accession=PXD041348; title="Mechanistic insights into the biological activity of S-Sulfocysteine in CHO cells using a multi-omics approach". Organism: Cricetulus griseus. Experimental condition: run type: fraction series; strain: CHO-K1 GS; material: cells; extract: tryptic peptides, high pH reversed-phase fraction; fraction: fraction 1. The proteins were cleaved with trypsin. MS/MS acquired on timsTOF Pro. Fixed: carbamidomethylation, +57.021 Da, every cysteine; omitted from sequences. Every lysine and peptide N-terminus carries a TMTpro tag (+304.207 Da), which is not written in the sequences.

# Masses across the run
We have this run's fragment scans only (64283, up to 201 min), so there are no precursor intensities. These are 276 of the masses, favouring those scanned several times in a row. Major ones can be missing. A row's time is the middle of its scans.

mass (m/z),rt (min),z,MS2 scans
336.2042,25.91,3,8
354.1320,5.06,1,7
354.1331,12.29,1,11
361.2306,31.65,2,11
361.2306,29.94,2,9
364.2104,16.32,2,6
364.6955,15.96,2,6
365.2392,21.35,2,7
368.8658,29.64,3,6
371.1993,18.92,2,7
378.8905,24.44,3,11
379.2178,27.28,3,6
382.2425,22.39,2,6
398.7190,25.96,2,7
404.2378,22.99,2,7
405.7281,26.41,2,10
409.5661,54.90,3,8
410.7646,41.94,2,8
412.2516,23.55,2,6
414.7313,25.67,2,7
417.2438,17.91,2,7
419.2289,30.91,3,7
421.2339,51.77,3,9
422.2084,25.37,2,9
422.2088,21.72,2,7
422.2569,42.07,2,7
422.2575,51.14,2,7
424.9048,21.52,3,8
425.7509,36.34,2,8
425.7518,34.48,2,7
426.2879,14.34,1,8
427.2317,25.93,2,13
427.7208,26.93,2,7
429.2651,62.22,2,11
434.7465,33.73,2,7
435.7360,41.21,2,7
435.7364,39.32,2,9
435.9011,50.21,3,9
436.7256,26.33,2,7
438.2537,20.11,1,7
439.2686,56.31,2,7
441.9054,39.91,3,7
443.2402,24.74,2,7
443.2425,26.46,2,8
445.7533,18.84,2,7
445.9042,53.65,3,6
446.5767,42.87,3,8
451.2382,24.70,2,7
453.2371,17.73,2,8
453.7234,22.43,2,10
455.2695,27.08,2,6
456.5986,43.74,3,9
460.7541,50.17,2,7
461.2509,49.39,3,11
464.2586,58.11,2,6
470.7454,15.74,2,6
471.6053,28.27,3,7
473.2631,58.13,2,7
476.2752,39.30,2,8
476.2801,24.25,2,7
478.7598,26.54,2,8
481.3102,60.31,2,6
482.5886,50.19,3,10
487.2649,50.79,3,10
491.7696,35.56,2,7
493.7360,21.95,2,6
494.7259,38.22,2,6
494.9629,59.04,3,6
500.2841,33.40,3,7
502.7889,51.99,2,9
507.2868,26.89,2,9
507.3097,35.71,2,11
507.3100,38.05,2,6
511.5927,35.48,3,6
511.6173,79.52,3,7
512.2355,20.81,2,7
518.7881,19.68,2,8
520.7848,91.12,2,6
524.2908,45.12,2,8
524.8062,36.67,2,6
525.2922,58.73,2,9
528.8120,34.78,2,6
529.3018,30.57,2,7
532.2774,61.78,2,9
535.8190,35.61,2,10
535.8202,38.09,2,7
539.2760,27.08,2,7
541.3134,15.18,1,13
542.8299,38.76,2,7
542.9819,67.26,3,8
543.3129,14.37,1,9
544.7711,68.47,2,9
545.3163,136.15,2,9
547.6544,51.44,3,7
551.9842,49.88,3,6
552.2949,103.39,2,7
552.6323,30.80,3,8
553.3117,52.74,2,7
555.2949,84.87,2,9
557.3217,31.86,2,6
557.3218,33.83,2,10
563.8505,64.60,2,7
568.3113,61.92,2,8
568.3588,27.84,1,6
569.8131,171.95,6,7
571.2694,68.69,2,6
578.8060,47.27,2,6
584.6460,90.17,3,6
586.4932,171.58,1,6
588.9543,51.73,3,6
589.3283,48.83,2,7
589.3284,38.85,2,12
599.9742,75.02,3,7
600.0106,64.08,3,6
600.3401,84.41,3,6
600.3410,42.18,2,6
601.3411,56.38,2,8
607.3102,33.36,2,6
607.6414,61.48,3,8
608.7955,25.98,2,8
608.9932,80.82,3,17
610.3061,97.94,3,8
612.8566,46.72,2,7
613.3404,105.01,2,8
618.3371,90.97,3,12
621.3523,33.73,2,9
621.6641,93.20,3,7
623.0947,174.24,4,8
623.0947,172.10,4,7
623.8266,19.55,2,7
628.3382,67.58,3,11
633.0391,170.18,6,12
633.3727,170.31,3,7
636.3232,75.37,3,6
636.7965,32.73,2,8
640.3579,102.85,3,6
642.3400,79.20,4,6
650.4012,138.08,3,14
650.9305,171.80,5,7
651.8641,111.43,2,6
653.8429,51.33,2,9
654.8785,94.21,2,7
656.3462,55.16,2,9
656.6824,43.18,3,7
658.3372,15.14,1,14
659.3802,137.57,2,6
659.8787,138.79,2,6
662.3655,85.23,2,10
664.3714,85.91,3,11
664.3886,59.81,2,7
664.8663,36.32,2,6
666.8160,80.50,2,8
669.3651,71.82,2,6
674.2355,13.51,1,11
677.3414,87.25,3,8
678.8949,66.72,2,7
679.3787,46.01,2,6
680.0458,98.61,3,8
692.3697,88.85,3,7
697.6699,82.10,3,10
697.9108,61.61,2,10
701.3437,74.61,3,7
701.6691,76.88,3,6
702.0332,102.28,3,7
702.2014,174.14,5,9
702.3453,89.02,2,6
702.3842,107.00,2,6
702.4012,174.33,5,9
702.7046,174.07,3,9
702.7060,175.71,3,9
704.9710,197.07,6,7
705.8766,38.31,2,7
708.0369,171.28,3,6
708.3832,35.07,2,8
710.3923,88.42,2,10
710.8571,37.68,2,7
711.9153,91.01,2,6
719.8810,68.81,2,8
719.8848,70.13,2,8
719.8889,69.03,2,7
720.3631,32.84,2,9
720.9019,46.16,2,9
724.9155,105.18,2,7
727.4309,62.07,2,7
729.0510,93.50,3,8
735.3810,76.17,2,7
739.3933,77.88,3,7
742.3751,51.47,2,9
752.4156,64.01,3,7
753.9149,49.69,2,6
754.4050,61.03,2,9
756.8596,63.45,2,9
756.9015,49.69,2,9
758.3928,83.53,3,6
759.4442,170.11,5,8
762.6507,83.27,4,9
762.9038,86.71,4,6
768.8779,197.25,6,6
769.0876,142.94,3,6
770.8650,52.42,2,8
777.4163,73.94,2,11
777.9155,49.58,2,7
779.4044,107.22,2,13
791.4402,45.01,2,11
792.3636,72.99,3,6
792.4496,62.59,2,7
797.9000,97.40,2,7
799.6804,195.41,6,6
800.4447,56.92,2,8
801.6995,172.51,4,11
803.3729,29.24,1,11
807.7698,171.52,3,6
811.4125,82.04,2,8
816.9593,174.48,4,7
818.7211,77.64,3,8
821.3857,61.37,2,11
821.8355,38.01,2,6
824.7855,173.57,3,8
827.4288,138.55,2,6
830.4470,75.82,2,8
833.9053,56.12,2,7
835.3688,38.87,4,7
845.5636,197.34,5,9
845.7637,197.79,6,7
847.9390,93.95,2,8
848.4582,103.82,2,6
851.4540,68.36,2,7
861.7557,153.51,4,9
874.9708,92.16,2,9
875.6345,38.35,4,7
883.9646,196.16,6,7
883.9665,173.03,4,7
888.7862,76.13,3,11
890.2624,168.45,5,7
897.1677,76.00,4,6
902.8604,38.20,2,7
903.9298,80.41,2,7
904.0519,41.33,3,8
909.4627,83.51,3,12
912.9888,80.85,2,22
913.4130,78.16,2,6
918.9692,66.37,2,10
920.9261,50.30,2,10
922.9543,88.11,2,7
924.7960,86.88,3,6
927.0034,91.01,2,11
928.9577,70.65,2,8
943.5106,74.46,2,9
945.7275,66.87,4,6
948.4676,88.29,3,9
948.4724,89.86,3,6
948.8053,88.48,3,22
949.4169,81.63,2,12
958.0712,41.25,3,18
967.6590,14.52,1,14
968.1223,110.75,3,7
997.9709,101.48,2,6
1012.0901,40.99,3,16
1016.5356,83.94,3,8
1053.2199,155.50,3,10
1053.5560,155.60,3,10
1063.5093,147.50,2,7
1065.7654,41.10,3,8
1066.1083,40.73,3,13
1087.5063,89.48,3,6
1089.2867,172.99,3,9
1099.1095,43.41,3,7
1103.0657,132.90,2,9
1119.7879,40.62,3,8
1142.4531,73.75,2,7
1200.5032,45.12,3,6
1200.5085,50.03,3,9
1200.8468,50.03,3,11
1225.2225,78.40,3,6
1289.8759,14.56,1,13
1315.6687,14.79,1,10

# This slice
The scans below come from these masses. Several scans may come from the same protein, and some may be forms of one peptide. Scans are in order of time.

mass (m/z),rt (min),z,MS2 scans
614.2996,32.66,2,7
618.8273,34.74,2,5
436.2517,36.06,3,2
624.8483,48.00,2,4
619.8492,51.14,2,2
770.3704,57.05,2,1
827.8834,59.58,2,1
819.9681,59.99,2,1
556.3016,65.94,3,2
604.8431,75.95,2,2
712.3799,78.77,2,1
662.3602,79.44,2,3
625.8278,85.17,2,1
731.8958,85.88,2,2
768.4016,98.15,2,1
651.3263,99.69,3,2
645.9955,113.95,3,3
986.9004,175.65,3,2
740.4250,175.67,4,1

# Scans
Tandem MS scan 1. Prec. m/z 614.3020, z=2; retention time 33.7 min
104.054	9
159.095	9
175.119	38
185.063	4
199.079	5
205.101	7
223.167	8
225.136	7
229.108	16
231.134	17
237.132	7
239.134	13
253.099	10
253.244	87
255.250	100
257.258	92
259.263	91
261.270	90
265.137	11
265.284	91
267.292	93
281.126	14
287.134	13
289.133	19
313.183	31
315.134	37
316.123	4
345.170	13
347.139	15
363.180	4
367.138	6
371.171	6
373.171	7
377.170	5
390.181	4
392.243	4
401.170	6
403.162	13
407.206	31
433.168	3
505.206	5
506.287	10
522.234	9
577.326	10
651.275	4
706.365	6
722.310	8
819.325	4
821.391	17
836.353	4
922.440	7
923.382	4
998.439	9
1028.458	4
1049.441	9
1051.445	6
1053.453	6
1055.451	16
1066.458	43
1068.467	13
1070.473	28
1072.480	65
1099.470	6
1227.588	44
Peak identities: imm M (104.054), y1+ (175.119), y2-NH3+ (289.133), y3-NH3+ (390.181), b1+ (392.243), y3+ (407.206), y4-NH3+ (505.206), b2+ (506.287), y4+ (522.234), b3+ (577.326), y5+ (651.275), b4+ (706.365), y6+ (722.310), y7-NH3+ (819.325), b5+ (821.391), y7+ (836.353), b6+ (922.440), prec+ (1227.588)
Candidate sequences:
- SNAEDTMR | 90%

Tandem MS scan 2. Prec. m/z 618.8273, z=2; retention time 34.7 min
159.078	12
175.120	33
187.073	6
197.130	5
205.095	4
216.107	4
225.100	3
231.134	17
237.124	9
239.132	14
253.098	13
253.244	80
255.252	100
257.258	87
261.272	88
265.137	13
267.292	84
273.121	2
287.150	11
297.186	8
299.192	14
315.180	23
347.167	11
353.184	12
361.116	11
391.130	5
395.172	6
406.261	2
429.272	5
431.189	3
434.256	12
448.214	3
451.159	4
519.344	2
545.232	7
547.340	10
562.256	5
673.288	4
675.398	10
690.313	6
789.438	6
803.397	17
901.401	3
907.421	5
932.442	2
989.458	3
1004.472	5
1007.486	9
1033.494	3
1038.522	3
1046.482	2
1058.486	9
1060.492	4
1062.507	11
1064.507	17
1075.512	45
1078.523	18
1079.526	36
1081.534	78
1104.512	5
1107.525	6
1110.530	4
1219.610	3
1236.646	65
Peak identities: y1+ (175.120), y2-NH3+ (273.121), y3+ (347.167), a1+ (406.261), y4-NH3+ (431.189), b1+ (434.256), y4+ (448.214), a2+ (519.344), y5-NH3+ (545.232), b2+ (547.340), y5+ (562.256), y6-NH3+ (673.288), b3+ (675.398), y6+ (690.313), b4+ (789.438), y7+ (803.397), prec+ (1236.646)
Candidate sequences:
- EIQNTGDR | 90%

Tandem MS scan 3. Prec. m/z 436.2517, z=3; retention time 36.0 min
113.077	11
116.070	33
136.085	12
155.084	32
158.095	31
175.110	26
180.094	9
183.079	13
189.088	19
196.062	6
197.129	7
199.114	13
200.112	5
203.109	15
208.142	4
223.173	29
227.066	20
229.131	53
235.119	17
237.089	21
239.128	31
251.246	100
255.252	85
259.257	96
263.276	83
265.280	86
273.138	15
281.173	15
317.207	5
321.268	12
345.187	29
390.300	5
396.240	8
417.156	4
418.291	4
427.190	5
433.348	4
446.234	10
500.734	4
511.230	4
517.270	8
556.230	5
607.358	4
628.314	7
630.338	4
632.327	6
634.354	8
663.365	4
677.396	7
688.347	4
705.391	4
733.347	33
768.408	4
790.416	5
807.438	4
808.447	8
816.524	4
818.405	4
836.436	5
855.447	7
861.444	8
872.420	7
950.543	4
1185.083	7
Peak identities: y1-NH3+ (158.095), y2-NH3+ (229.131), a1+ (390.300), b1+ (418.291), y4+ (446.234), y5+ (517.270), y6-H2O+ (628.314), y7+ (733.347), y8-NH3+ (872.420)
Candidate sequences:
- LRSEAEAAR | 90%

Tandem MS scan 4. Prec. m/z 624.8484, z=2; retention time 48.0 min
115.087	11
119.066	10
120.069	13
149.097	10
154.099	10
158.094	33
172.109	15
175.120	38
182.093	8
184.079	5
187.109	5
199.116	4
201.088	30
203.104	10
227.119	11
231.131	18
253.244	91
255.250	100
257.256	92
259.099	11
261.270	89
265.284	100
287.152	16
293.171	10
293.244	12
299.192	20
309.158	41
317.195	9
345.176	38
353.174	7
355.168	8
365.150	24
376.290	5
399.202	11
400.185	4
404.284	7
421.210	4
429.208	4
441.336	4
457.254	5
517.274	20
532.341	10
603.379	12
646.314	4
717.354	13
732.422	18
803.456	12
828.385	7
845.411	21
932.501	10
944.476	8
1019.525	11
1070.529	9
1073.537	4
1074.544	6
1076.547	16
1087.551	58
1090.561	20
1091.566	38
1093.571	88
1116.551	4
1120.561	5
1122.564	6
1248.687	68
Peak identities: y1-NH3+ (158.094), y1+ (175.120), y3+ (317.195), a1+ (376.290), b1+ (404.284), y4-NH3+ (429.208), y5+ (517.274), b2+ (532.341), b3+ (603.379), y6+ (646.314), y7+ (717.354), b4+ (732.422), b5+ (803.456), y8-NH3+ (828.385), y8+ (845.411), b6+ (932.501), prec+ (1248.687)
Candidate sequences:
- VQAEAEAAR | 99%

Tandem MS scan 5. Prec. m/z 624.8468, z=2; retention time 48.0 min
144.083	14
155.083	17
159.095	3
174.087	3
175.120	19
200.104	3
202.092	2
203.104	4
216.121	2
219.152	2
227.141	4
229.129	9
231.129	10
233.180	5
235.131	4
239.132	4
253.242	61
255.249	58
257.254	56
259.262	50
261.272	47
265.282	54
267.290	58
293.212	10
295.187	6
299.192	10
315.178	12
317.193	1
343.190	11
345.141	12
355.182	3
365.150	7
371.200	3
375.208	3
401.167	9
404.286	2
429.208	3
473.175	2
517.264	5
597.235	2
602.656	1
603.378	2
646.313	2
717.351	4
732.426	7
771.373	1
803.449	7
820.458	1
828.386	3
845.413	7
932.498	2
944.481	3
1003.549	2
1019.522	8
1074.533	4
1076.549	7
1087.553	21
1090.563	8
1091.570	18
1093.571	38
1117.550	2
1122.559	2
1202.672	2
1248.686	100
The same precursor as scan 4 and at about the same time. Recurring here: scan 4's b5+, b6+, y1+, y3+, y5+, y6+, y7+ and y8+.
Peak identities: y1+ (175.120), y2-NH3+ (229.129), y3+ (317.193), b1+ (404.286), y4-NH3+ (429.208), y5+ (517.264), b3+ (603.378), y6+ (646.313), y7+ (717.351), b4+ (732.426), b5+ (803.449), y8-NH3+ (828.386), y8+ (845.413), b6+ (932.498), b7+ (1003.549), prec+ (1248.686)
Candidate sequences:
- VQAEAEAAR | 90%

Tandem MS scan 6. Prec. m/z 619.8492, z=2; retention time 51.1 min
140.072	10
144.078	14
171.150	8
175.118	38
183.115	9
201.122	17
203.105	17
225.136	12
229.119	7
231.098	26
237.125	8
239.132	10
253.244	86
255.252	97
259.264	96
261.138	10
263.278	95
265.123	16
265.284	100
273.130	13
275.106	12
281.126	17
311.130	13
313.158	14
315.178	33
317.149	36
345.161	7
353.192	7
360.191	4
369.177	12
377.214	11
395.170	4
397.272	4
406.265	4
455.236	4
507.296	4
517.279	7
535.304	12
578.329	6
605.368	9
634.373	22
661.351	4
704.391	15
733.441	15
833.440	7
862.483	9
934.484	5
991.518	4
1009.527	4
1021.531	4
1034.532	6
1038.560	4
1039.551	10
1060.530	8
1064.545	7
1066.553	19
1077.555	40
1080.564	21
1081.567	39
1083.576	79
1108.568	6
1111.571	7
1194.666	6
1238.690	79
Peak identities: y1+ (175.118), y3-NH3+ (360.191), y3+ (377.214), b1+ (406.265), b2+ (535.304), b3+ (634.373), y6+ (704.391), b4+ (733.441), y7+ (833.440), b5+ (862.483), prec+ (1238.690)
Candidate sequences:
- TEVVETTR | 90%

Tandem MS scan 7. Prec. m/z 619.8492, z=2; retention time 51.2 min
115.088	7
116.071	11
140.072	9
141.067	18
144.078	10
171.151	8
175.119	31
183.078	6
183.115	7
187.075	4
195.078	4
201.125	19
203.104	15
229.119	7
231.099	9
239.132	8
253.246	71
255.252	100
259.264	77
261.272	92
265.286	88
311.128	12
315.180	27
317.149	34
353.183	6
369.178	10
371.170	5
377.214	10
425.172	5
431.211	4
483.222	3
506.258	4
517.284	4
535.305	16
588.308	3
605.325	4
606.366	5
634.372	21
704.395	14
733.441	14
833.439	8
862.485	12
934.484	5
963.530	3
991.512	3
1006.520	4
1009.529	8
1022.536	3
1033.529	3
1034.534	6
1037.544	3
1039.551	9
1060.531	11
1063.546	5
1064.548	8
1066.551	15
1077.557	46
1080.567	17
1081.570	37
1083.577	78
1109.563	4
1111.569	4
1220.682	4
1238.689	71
Same precursor as scan 6 and at about the same time. Recurring here: scan 6's b2+, b3+, b4+, b5+, y1+, y3+, y6+ and y7+.
Peak identities: y1+ (175.119), y3+ (377.214), y4+ (506.258), b2+ (535.305), y5+ (605.325), b3+ (634.372), y6+ (704.395), b4+ (733.441), y7+ (833.439), b5+ (862.485), b6+ (963.530), prec+ (1238.689)
Candidate sequences:
- TEVVETTR | 90%

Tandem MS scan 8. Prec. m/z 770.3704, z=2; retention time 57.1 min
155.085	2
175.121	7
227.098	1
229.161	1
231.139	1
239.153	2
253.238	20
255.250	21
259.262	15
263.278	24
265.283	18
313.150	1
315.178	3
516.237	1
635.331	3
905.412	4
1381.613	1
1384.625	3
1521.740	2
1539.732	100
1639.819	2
Peak identities: y1+ (175.121), y4+ (516.237), b3+ (635.331), y9+ (905.412), prec+ (1539.732)
Candidate sequences:
- SQDAGGFGPEDR | 85%

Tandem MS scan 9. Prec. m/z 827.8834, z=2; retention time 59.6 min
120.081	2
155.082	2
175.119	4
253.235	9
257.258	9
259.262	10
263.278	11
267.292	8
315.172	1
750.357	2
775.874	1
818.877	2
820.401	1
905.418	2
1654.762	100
Against scan 8, the neutral mass is about 115.03 Da heavier. The peaks in common include that scan's y1+ and y9+. Shifted by that mass: scan 8's b3+ to 750.357 (b4+ here).
Peak identities: imm F (120.081), y1+ (175.119), b4+ (750.357), prec-H2O++ (818.877), y9+ (905.418), prec+ (1654.762)
Candidate sequences:
- DSQDAGGFGPEDR | 60%

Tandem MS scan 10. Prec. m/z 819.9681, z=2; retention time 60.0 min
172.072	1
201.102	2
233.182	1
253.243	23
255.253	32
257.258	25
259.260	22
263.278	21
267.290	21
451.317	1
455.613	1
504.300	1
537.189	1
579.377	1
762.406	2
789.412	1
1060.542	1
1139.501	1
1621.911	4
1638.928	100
Peak identities: y1+ (451.317), y2+ (579.377), b4+ (762.406), b7+ (1060.542), prec+ (1638.928)
Candidate sequences:
- QAEEVAQQK | 70%

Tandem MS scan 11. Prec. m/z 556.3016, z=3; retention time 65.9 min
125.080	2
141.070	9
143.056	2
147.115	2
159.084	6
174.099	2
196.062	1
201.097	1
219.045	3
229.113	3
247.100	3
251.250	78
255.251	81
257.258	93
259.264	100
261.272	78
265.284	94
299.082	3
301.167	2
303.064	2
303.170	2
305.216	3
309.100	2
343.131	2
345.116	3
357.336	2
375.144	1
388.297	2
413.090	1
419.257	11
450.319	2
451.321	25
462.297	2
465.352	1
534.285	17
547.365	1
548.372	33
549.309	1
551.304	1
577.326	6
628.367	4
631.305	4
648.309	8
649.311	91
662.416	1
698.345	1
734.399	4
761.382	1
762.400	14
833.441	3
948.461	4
Peak identities: whole tag (305.216), b1+ (419.257), y1+ (451.321), b2+ (534.285), y2+ (548.372), b3-H2O+ (631.305), b3+ (649.311), y3+ (662.416), a4+ (734.399), b4+ (762.400), b5+ (833.441), b6+ (948.461)
Candidate sequences:
- NDDIADGNPK | 99%

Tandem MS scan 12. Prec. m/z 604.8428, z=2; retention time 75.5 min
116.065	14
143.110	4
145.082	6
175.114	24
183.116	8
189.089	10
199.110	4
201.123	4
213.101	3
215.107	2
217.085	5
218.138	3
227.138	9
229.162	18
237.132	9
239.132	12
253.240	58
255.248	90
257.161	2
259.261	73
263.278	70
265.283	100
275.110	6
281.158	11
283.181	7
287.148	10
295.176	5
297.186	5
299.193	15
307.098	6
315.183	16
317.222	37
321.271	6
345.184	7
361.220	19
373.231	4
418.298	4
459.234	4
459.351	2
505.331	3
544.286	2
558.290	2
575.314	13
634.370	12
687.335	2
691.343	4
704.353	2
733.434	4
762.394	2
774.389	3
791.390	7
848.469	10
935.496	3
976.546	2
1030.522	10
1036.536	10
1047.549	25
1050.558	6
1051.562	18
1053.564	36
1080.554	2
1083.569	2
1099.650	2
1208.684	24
Peak identities: y2-NH3+ (257.161), y3+ (361.220), b1+ (418.298), b2+ (505.331), y5-NH3+ (558.290), y5+ (575.314), b3+ (634.370), y6-NH3+ (687.335), y6+ (704.353), b4+ (733.434), y7+ (791.390), b5+ (848.469), b6+ (935.496), prec+ (1208.684)
Candidate sequences:
- LSEVDSVR | 85%

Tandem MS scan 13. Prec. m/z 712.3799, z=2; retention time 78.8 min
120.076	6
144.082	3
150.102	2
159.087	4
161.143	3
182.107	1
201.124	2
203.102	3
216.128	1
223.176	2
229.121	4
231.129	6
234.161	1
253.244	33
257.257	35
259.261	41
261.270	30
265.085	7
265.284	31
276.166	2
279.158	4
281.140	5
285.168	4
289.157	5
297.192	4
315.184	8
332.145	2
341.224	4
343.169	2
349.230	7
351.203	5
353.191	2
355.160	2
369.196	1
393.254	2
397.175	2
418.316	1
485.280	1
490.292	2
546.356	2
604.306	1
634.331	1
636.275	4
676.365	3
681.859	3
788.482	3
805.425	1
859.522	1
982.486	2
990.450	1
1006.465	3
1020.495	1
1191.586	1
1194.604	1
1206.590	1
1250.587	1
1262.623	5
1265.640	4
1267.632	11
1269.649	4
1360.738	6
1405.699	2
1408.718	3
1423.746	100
Peak identities: y2+ (276.166), b2+ (546.356), y5+ (636.275), b4+ (788.482), b5+ (859.522), y8+ (1006.465), prec+ (1423.746)
Candidate sequences:
- LQLEACETR | 90%

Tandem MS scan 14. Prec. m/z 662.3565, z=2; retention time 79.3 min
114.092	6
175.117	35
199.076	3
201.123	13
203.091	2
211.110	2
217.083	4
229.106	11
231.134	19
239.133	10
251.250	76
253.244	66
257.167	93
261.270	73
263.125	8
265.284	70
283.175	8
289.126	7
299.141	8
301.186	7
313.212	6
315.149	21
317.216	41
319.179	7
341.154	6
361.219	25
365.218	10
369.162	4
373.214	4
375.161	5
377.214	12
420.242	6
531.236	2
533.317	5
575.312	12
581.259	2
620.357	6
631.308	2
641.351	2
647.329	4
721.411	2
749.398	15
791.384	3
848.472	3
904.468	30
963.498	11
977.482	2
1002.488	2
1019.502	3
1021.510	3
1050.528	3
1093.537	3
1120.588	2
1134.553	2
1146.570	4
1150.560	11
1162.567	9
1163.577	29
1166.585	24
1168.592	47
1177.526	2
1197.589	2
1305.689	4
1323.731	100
Against scan 12, this peptide measures about 115.03 Da heavier. The peaks in common include scan 12's y3+, y5+ and y7+. Moved by the same mass: that scan's b1+ to 533.317 (b2+ here), b2+ to 620.357 (b3+ here), b3+ to 749.398 (b4+ here), b4+ to 848.472 (b5+ here), b5+ to 963.498 (b6+ here).
Peak identities: y1+ (175.117), y3+ (361.219), b1+ (420.242), b2+ (533.317), y5+ (575.312), b3+ (620.357), b4+ (749.398), y7+ (791.384), b5+ (848.472), y8+ (904.468), b6+ (963.498), b7+ (1050.528)
Candidate sequences:
- DLSEVDSVR | 90%

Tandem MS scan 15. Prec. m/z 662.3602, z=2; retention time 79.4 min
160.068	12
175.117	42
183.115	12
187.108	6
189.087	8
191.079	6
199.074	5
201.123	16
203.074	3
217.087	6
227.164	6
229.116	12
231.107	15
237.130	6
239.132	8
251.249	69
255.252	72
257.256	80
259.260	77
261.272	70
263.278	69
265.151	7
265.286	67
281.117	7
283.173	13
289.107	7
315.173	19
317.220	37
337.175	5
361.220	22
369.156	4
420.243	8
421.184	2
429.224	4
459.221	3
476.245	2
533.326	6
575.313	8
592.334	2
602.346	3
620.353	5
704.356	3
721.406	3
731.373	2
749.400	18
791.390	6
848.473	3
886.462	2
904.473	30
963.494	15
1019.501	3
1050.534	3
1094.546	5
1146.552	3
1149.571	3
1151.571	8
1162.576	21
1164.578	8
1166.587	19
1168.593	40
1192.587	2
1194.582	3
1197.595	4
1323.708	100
The same precursor as scan 14 and at about the same time. Shared peaks include that scan's b5+, b6+, b7+, y1+, y3+, y5+, y7+ and y8+.
Peak identities: y1+ (175.117), y3+ (361.220), b1+ (420.243), y4-NH3+ (459.221), y4+ (476.245), b2+ (533.326), y5+ (575.313), b3-H2O+ (602.346), b3+ (620.353), y6+ (704.356), a4+ (721.406), b4+ (749.400), y7+ (791.390), b5+ (848.473), y8-H2O+ (886.462), y8+ (904.473), b6+ (963.494), b7+ (1050.534), prec+ (1323.708)
Candidate sequences:
- DLSEVDSVR | 99%

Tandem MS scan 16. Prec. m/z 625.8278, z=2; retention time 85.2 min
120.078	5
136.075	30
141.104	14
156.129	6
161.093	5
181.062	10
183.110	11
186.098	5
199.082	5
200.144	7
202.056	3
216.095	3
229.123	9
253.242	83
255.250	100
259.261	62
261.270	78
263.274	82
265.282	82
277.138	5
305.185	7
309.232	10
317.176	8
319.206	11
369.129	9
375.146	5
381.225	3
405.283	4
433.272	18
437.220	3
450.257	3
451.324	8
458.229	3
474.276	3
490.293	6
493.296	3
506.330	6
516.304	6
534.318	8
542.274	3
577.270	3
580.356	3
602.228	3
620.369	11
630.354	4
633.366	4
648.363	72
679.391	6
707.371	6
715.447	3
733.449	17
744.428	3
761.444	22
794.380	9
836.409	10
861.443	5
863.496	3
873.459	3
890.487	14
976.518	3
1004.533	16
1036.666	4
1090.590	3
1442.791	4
Peak identities: a1+ (405.283), b1+ (433.272), a2+ (506.330), b2-H2O+ (516.304), b2+ (534.318), a3+ (620.369), b3-H2O+ (630.354), b3+ (648.363), a4+ (733.449), b4-NH3+ (744.428), b4+ (761.444), b5-NH3+ (873.459), b5+ (890.487), b6+ (1004.533)
Candidate sequences:
- QTNLENLD | 99%

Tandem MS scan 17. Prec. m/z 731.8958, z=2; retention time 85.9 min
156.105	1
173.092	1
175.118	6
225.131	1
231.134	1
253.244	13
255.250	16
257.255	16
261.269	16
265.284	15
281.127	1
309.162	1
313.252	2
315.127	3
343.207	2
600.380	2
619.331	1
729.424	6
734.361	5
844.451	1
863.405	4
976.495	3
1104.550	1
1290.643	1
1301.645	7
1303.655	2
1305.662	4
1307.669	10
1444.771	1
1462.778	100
Peak identities: y1+ (175.118), y5+ (600.380), b4+ (619.331), y6+ (729.424), b5+ (734.361), y7+ (844.451), b6+ (863.405), b7+ (976.495), b8+ (1104.550), prec+ (1462.778)
Candidate sequences:
- GGAEDELQALR | 90%

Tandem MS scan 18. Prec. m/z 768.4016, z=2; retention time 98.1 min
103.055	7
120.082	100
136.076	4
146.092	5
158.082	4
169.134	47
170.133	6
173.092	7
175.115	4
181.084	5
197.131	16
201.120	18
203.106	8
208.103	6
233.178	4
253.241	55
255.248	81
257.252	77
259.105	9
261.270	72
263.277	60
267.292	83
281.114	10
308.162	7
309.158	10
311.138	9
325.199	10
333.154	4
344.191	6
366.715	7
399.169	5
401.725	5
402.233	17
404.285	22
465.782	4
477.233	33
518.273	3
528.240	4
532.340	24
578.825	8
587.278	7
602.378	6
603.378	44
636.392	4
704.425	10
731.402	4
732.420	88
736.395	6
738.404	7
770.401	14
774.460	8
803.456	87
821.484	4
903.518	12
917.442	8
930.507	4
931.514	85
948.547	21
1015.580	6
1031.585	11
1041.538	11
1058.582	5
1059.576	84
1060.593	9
Peak identities: imm F (120.082), y2+ (281.114), b1+ (404.285), y4+ (477.233), b2+ (532.340), y5-H2O+ (587.278), b3+ (603.378), a4+ (704.425), b4+ (732.420), b5+ (803.456), a6+ (903.518), b6+ (931.514), a7+ (1031.585), b7+ (1059.576)
Candidate sequences:
- VQAEAQQPVFD | 99%

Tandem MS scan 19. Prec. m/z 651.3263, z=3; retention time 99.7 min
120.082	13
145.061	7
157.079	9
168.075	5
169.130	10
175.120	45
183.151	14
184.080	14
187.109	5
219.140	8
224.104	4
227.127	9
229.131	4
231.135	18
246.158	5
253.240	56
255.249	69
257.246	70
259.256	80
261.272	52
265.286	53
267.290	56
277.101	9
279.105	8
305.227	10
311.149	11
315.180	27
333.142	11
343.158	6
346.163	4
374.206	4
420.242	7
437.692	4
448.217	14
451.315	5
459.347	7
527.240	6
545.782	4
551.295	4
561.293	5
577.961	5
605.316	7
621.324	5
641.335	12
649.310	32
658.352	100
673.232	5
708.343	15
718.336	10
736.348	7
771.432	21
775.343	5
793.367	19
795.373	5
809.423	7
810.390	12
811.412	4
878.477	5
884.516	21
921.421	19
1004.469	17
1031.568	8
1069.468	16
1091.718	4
Peak identities: y1+ (175.120), y2-NH3+ (229.131), y2+ (246.158), b1+ (420.242), y4+ (448.217), y5+ (561.293), a3+ (621.324), y6-NH3+ (641.335), b3+ (649.310), y6+ (658.352), b4-H2O+ (718.336), b4+ (736.348), y7+ (771.432), b5-H2O+ (775.343), b5+ (793.367), y8+ (884.516), b6+ (921.421), y9+ (1031.568)
Candidate sequences:
- DDNSGQM[+15.9949]LLPLSDAR | 99%

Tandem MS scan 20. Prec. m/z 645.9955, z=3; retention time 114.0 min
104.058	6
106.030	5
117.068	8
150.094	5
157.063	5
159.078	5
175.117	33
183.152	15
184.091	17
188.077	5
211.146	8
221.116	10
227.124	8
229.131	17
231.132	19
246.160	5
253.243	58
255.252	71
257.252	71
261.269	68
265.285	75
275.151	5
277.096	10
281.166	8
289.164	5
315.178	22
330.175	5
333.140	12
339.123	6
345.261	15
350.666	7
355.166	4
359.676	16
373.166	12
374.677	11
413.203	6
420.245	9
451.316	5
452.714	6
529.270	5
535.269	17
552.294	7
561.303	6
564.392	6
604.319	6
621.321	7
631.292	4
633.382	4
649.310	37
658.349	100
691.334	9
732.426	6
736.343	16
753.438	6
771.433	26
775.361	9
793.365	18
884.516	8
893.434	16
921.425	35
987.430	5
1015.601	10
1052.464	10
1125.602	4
Against scan 19, this peptide measures about 15.99 Da lighter. The peaks in common include that scan's b5+, b6+, y1+, y2+, y5+, y6+, y7+ and y8+.
Peak identities: y1+ (175.117), y2-NH3+ (229.131), y2+ (246.160), int. PLSD (413.203), b1+ (420.245), b2+ (535.269), y5+ (561.303), a3+ (621.321), b3-H2O+ (631.292), b3+ (649.310), y6+ (658.349), b4+ (736.343), y7-H2O+ (753.438), y7+ (771.433), b5-H2O+ (775.361), b5+ (793.365), y8+ (884.516), a6+ (893.434), b6+ (921.425), b7+ (1052.464), y10-H2O+ (1125.602)
Candidate sequences:
- DDNSGQMLLPLSDAR | 99%

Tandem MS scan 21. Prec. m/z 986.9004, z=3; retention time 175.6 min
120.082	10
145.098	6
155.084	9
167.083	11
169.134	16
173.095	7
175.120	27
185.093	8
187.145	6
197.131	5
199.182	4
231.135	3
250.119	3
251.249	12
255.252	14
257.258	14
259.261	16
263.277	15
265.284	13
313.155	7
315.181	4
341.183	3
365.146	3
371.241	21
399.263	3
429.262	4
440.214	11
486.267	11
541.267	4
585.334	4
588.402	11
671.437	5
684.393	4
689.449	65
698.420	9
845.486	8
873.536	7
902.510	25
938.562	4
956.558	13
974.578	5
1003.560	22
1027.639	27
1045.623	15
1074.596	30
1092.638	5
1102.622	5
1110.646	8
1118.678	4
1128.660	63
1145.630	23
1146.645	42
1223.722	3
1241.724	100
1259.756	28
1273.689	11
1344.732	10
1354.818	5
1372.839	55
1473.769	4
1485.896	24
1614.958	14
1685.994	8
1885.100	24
Peak identities: imm F (120.082), int. PS-H2O (167.083), y1+ (175.120), int. PS (185.093), y3+ (371.241), int. ATLL (399.263), y4+ (486.267), y5+ (585.334), b3+ (588.402), b4-H2O+ (671.437), b4+ (689.449), y6+ (698.420), y7+ (845.486), b6+ (873.536), y8+ (902.510), b7+ (974.578), y9+ (1003.560), b8+ (1045.623), y10+ (1074.596), b9-H2O+ (1128.660), y11+ (1145.630), b10+ (1259.756), y12+ (1273.689), y13+ (1344.732), b11-H2O+ (1354.818), b11+ (1372.839), y14+ (1473.769), b13+ (1614.958), b14+ (1685.994), b16+ (1885.100)
Candidate sequences:
- GLLTPSTATLLLEAQAATGFLVDPVR | 99%

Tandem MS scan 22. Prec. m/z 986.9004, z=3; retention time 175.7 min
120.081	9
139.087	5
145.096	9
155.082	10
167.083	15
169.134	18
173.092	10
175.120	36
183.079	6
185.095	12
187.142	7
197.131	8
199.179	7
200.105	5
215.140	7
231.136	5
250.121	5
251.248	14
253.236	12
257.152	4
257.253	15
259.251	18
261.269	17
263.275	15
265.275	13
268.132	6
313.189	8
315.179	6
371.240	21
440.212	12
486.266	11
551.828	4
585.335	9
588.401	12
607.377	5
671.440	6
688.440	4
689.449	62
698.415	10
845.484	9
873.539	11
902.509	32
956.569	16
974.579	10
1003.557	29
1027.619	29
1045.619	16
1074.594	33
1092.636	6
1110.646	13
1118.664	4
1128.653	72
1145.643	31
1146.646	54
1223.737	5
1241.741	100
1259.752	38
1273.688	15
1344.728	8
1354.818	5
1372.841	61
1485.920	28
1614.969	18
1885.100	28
The same precursor as scan 21 and at about the same time. Recurring here: scan 21's y6+, y7+, y8+, y9+, y10+, y11+, y12+ and y13+.
Peak identities: imm F (120.081), int. TA-CO (145.096), int. TA-H2O (155.082), int. TA (173.092), y1+ (175.120), int. LT-CO (187.142), int. AQ (200.105), int. LT (215.140), y3+ (371.240), y4+ (486.266), y5+ (585.335), b3+ (588.401), b4-H2O+ (671.440), b4+ (689.449), y6+ (698.415), y7+ (845.484), b6+ (873.539), y8+ (902.509), b7-H2O+ (956.569), b7+ (974.579), y9+ (1003.557), b8-H2O+ (1027.619), b8+ (1045.619), y10+ (1074.594), b9-H2O+ (1128.653), y11+ (1145.643), b10-H2O+ (1241.741), b10+ (1259.752), y12+ (1273.688), y13+ (1344.728), b11-H2O+ (1354.818), b11+ (1372.841), b12+ (1485.920), b13+ (1614.969), b16+ (1885.100)
Candidate sequences:
- GLLTPSTATLLLEAQAATGFLVDPVR | 99%

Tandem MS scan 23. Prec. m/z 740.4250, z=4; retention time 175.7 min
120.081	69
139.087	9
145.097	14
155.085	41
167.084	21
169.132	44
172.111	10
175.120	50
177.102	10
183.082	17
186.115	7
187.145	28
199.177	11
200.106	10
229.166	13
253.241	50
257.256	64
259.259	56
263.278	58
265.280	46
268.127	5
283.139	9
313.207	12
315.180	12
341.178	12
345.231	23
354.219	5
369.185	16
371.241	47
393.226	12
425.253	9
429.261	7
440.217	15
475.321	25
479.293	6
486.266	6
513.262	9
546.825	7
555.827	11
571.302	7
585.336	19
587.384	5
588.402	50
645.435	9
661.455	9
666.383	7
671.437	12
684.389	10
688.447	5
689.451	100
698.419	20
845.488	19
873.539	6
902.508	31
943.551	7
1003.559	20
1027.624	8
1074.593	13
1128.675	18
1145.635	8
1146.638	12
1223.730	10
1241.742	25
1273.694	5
The same neutral mass as scan 21, at another charge and at about the same time. Recurring here: that scan's y5+, y6+, y7+, y8+, y9+, y10+, y11+ and y12+.
Peak identities: imm F (120.081), y1+ (175.120), y3-NH3+ (354.219), y3+ (371.241), b2+ (475.321), y4+ (486.266), y5+ (585.336), b3+ (588.402), a4+ (661.455), b4-H2O+ (671.437), b4+ (689.451), y6+ (698.419), y7+ (845.488), b6+ (873.539), y8+ (902.508), y9+ (1003.559), b8-H2O+ (1027.624), y10+ (1074.593), y11+ (1145.635), b10-H2O+ (1241.742), y12+ (1273.694)
Candidate sequences:
- GLLTPSTATLLLEAQAATGFLVDPVR | 99%

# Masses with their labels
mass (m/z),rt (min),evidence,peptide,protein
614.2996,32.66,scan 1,SNAEDTMR,a variant or close relative of PLEC
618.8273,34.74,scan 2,EIQNTGDR,a variant or close relative of PLEC
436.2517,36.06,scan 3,LRSEAEAAR,a variant or close relative of PLEC
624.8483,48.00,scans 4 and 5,VQAEAEAAR,a variant or close relative of PLEC
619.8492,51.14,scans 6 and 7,TEVVETTR,a variant or close relative of PLEC
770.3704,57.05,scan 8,SQDAGGFGPEDR,PLEC
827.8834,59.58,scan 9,DSQDAGGFGPEDR (uncertain),"PLEC, if the peptide is right"
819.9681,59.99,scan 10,QAEEVAQQK (uncertain),"a variant or close relative of PLEC, if the peptide is right"
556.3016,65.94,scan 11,NDDIADGNPK,PLEC
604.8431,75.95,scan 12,LSEVDSVR,a variant or close relative of PLEC
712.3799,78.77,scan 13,LQLEACETR,PLEC
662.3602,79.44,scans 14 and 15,DLSEVDSVR,a variant or close relative of PLEC
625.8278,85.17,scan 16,QTNLENLD,PLEC
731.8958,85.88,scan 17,GGAEDELQALR,a variant or close relative of PLEC
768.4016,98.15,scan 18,VQAEAQQPVFD,a variant or close relative of PLEC
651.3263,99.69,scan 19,DDNSGQM[+15.9949]LLPLSDAR,a variant or close relative of PLEC
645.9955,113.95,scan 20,DDNSGQMLLPLSDAR,a variant or close relative of PLEC
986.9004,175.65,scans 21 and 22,GLLTPSTATLLLEAQAATGFLVDPVR,a variant or close relative of PLEC
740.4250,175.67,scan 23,GLLTPSTATLLLEAQAATGFLVDPVR,a variant or close relative of PLEC

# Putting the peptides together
- Scans 1, 2, 3, 4, 5, 6, 7, 8, 11, 12, 13, 14, 15, 16, 17, 18, 19, 20, 21, 22 and 23: 15 peptides of Plectin (PLEC, Q9JI55) or of its close relatives. Scans 9 and 10 may belong here too.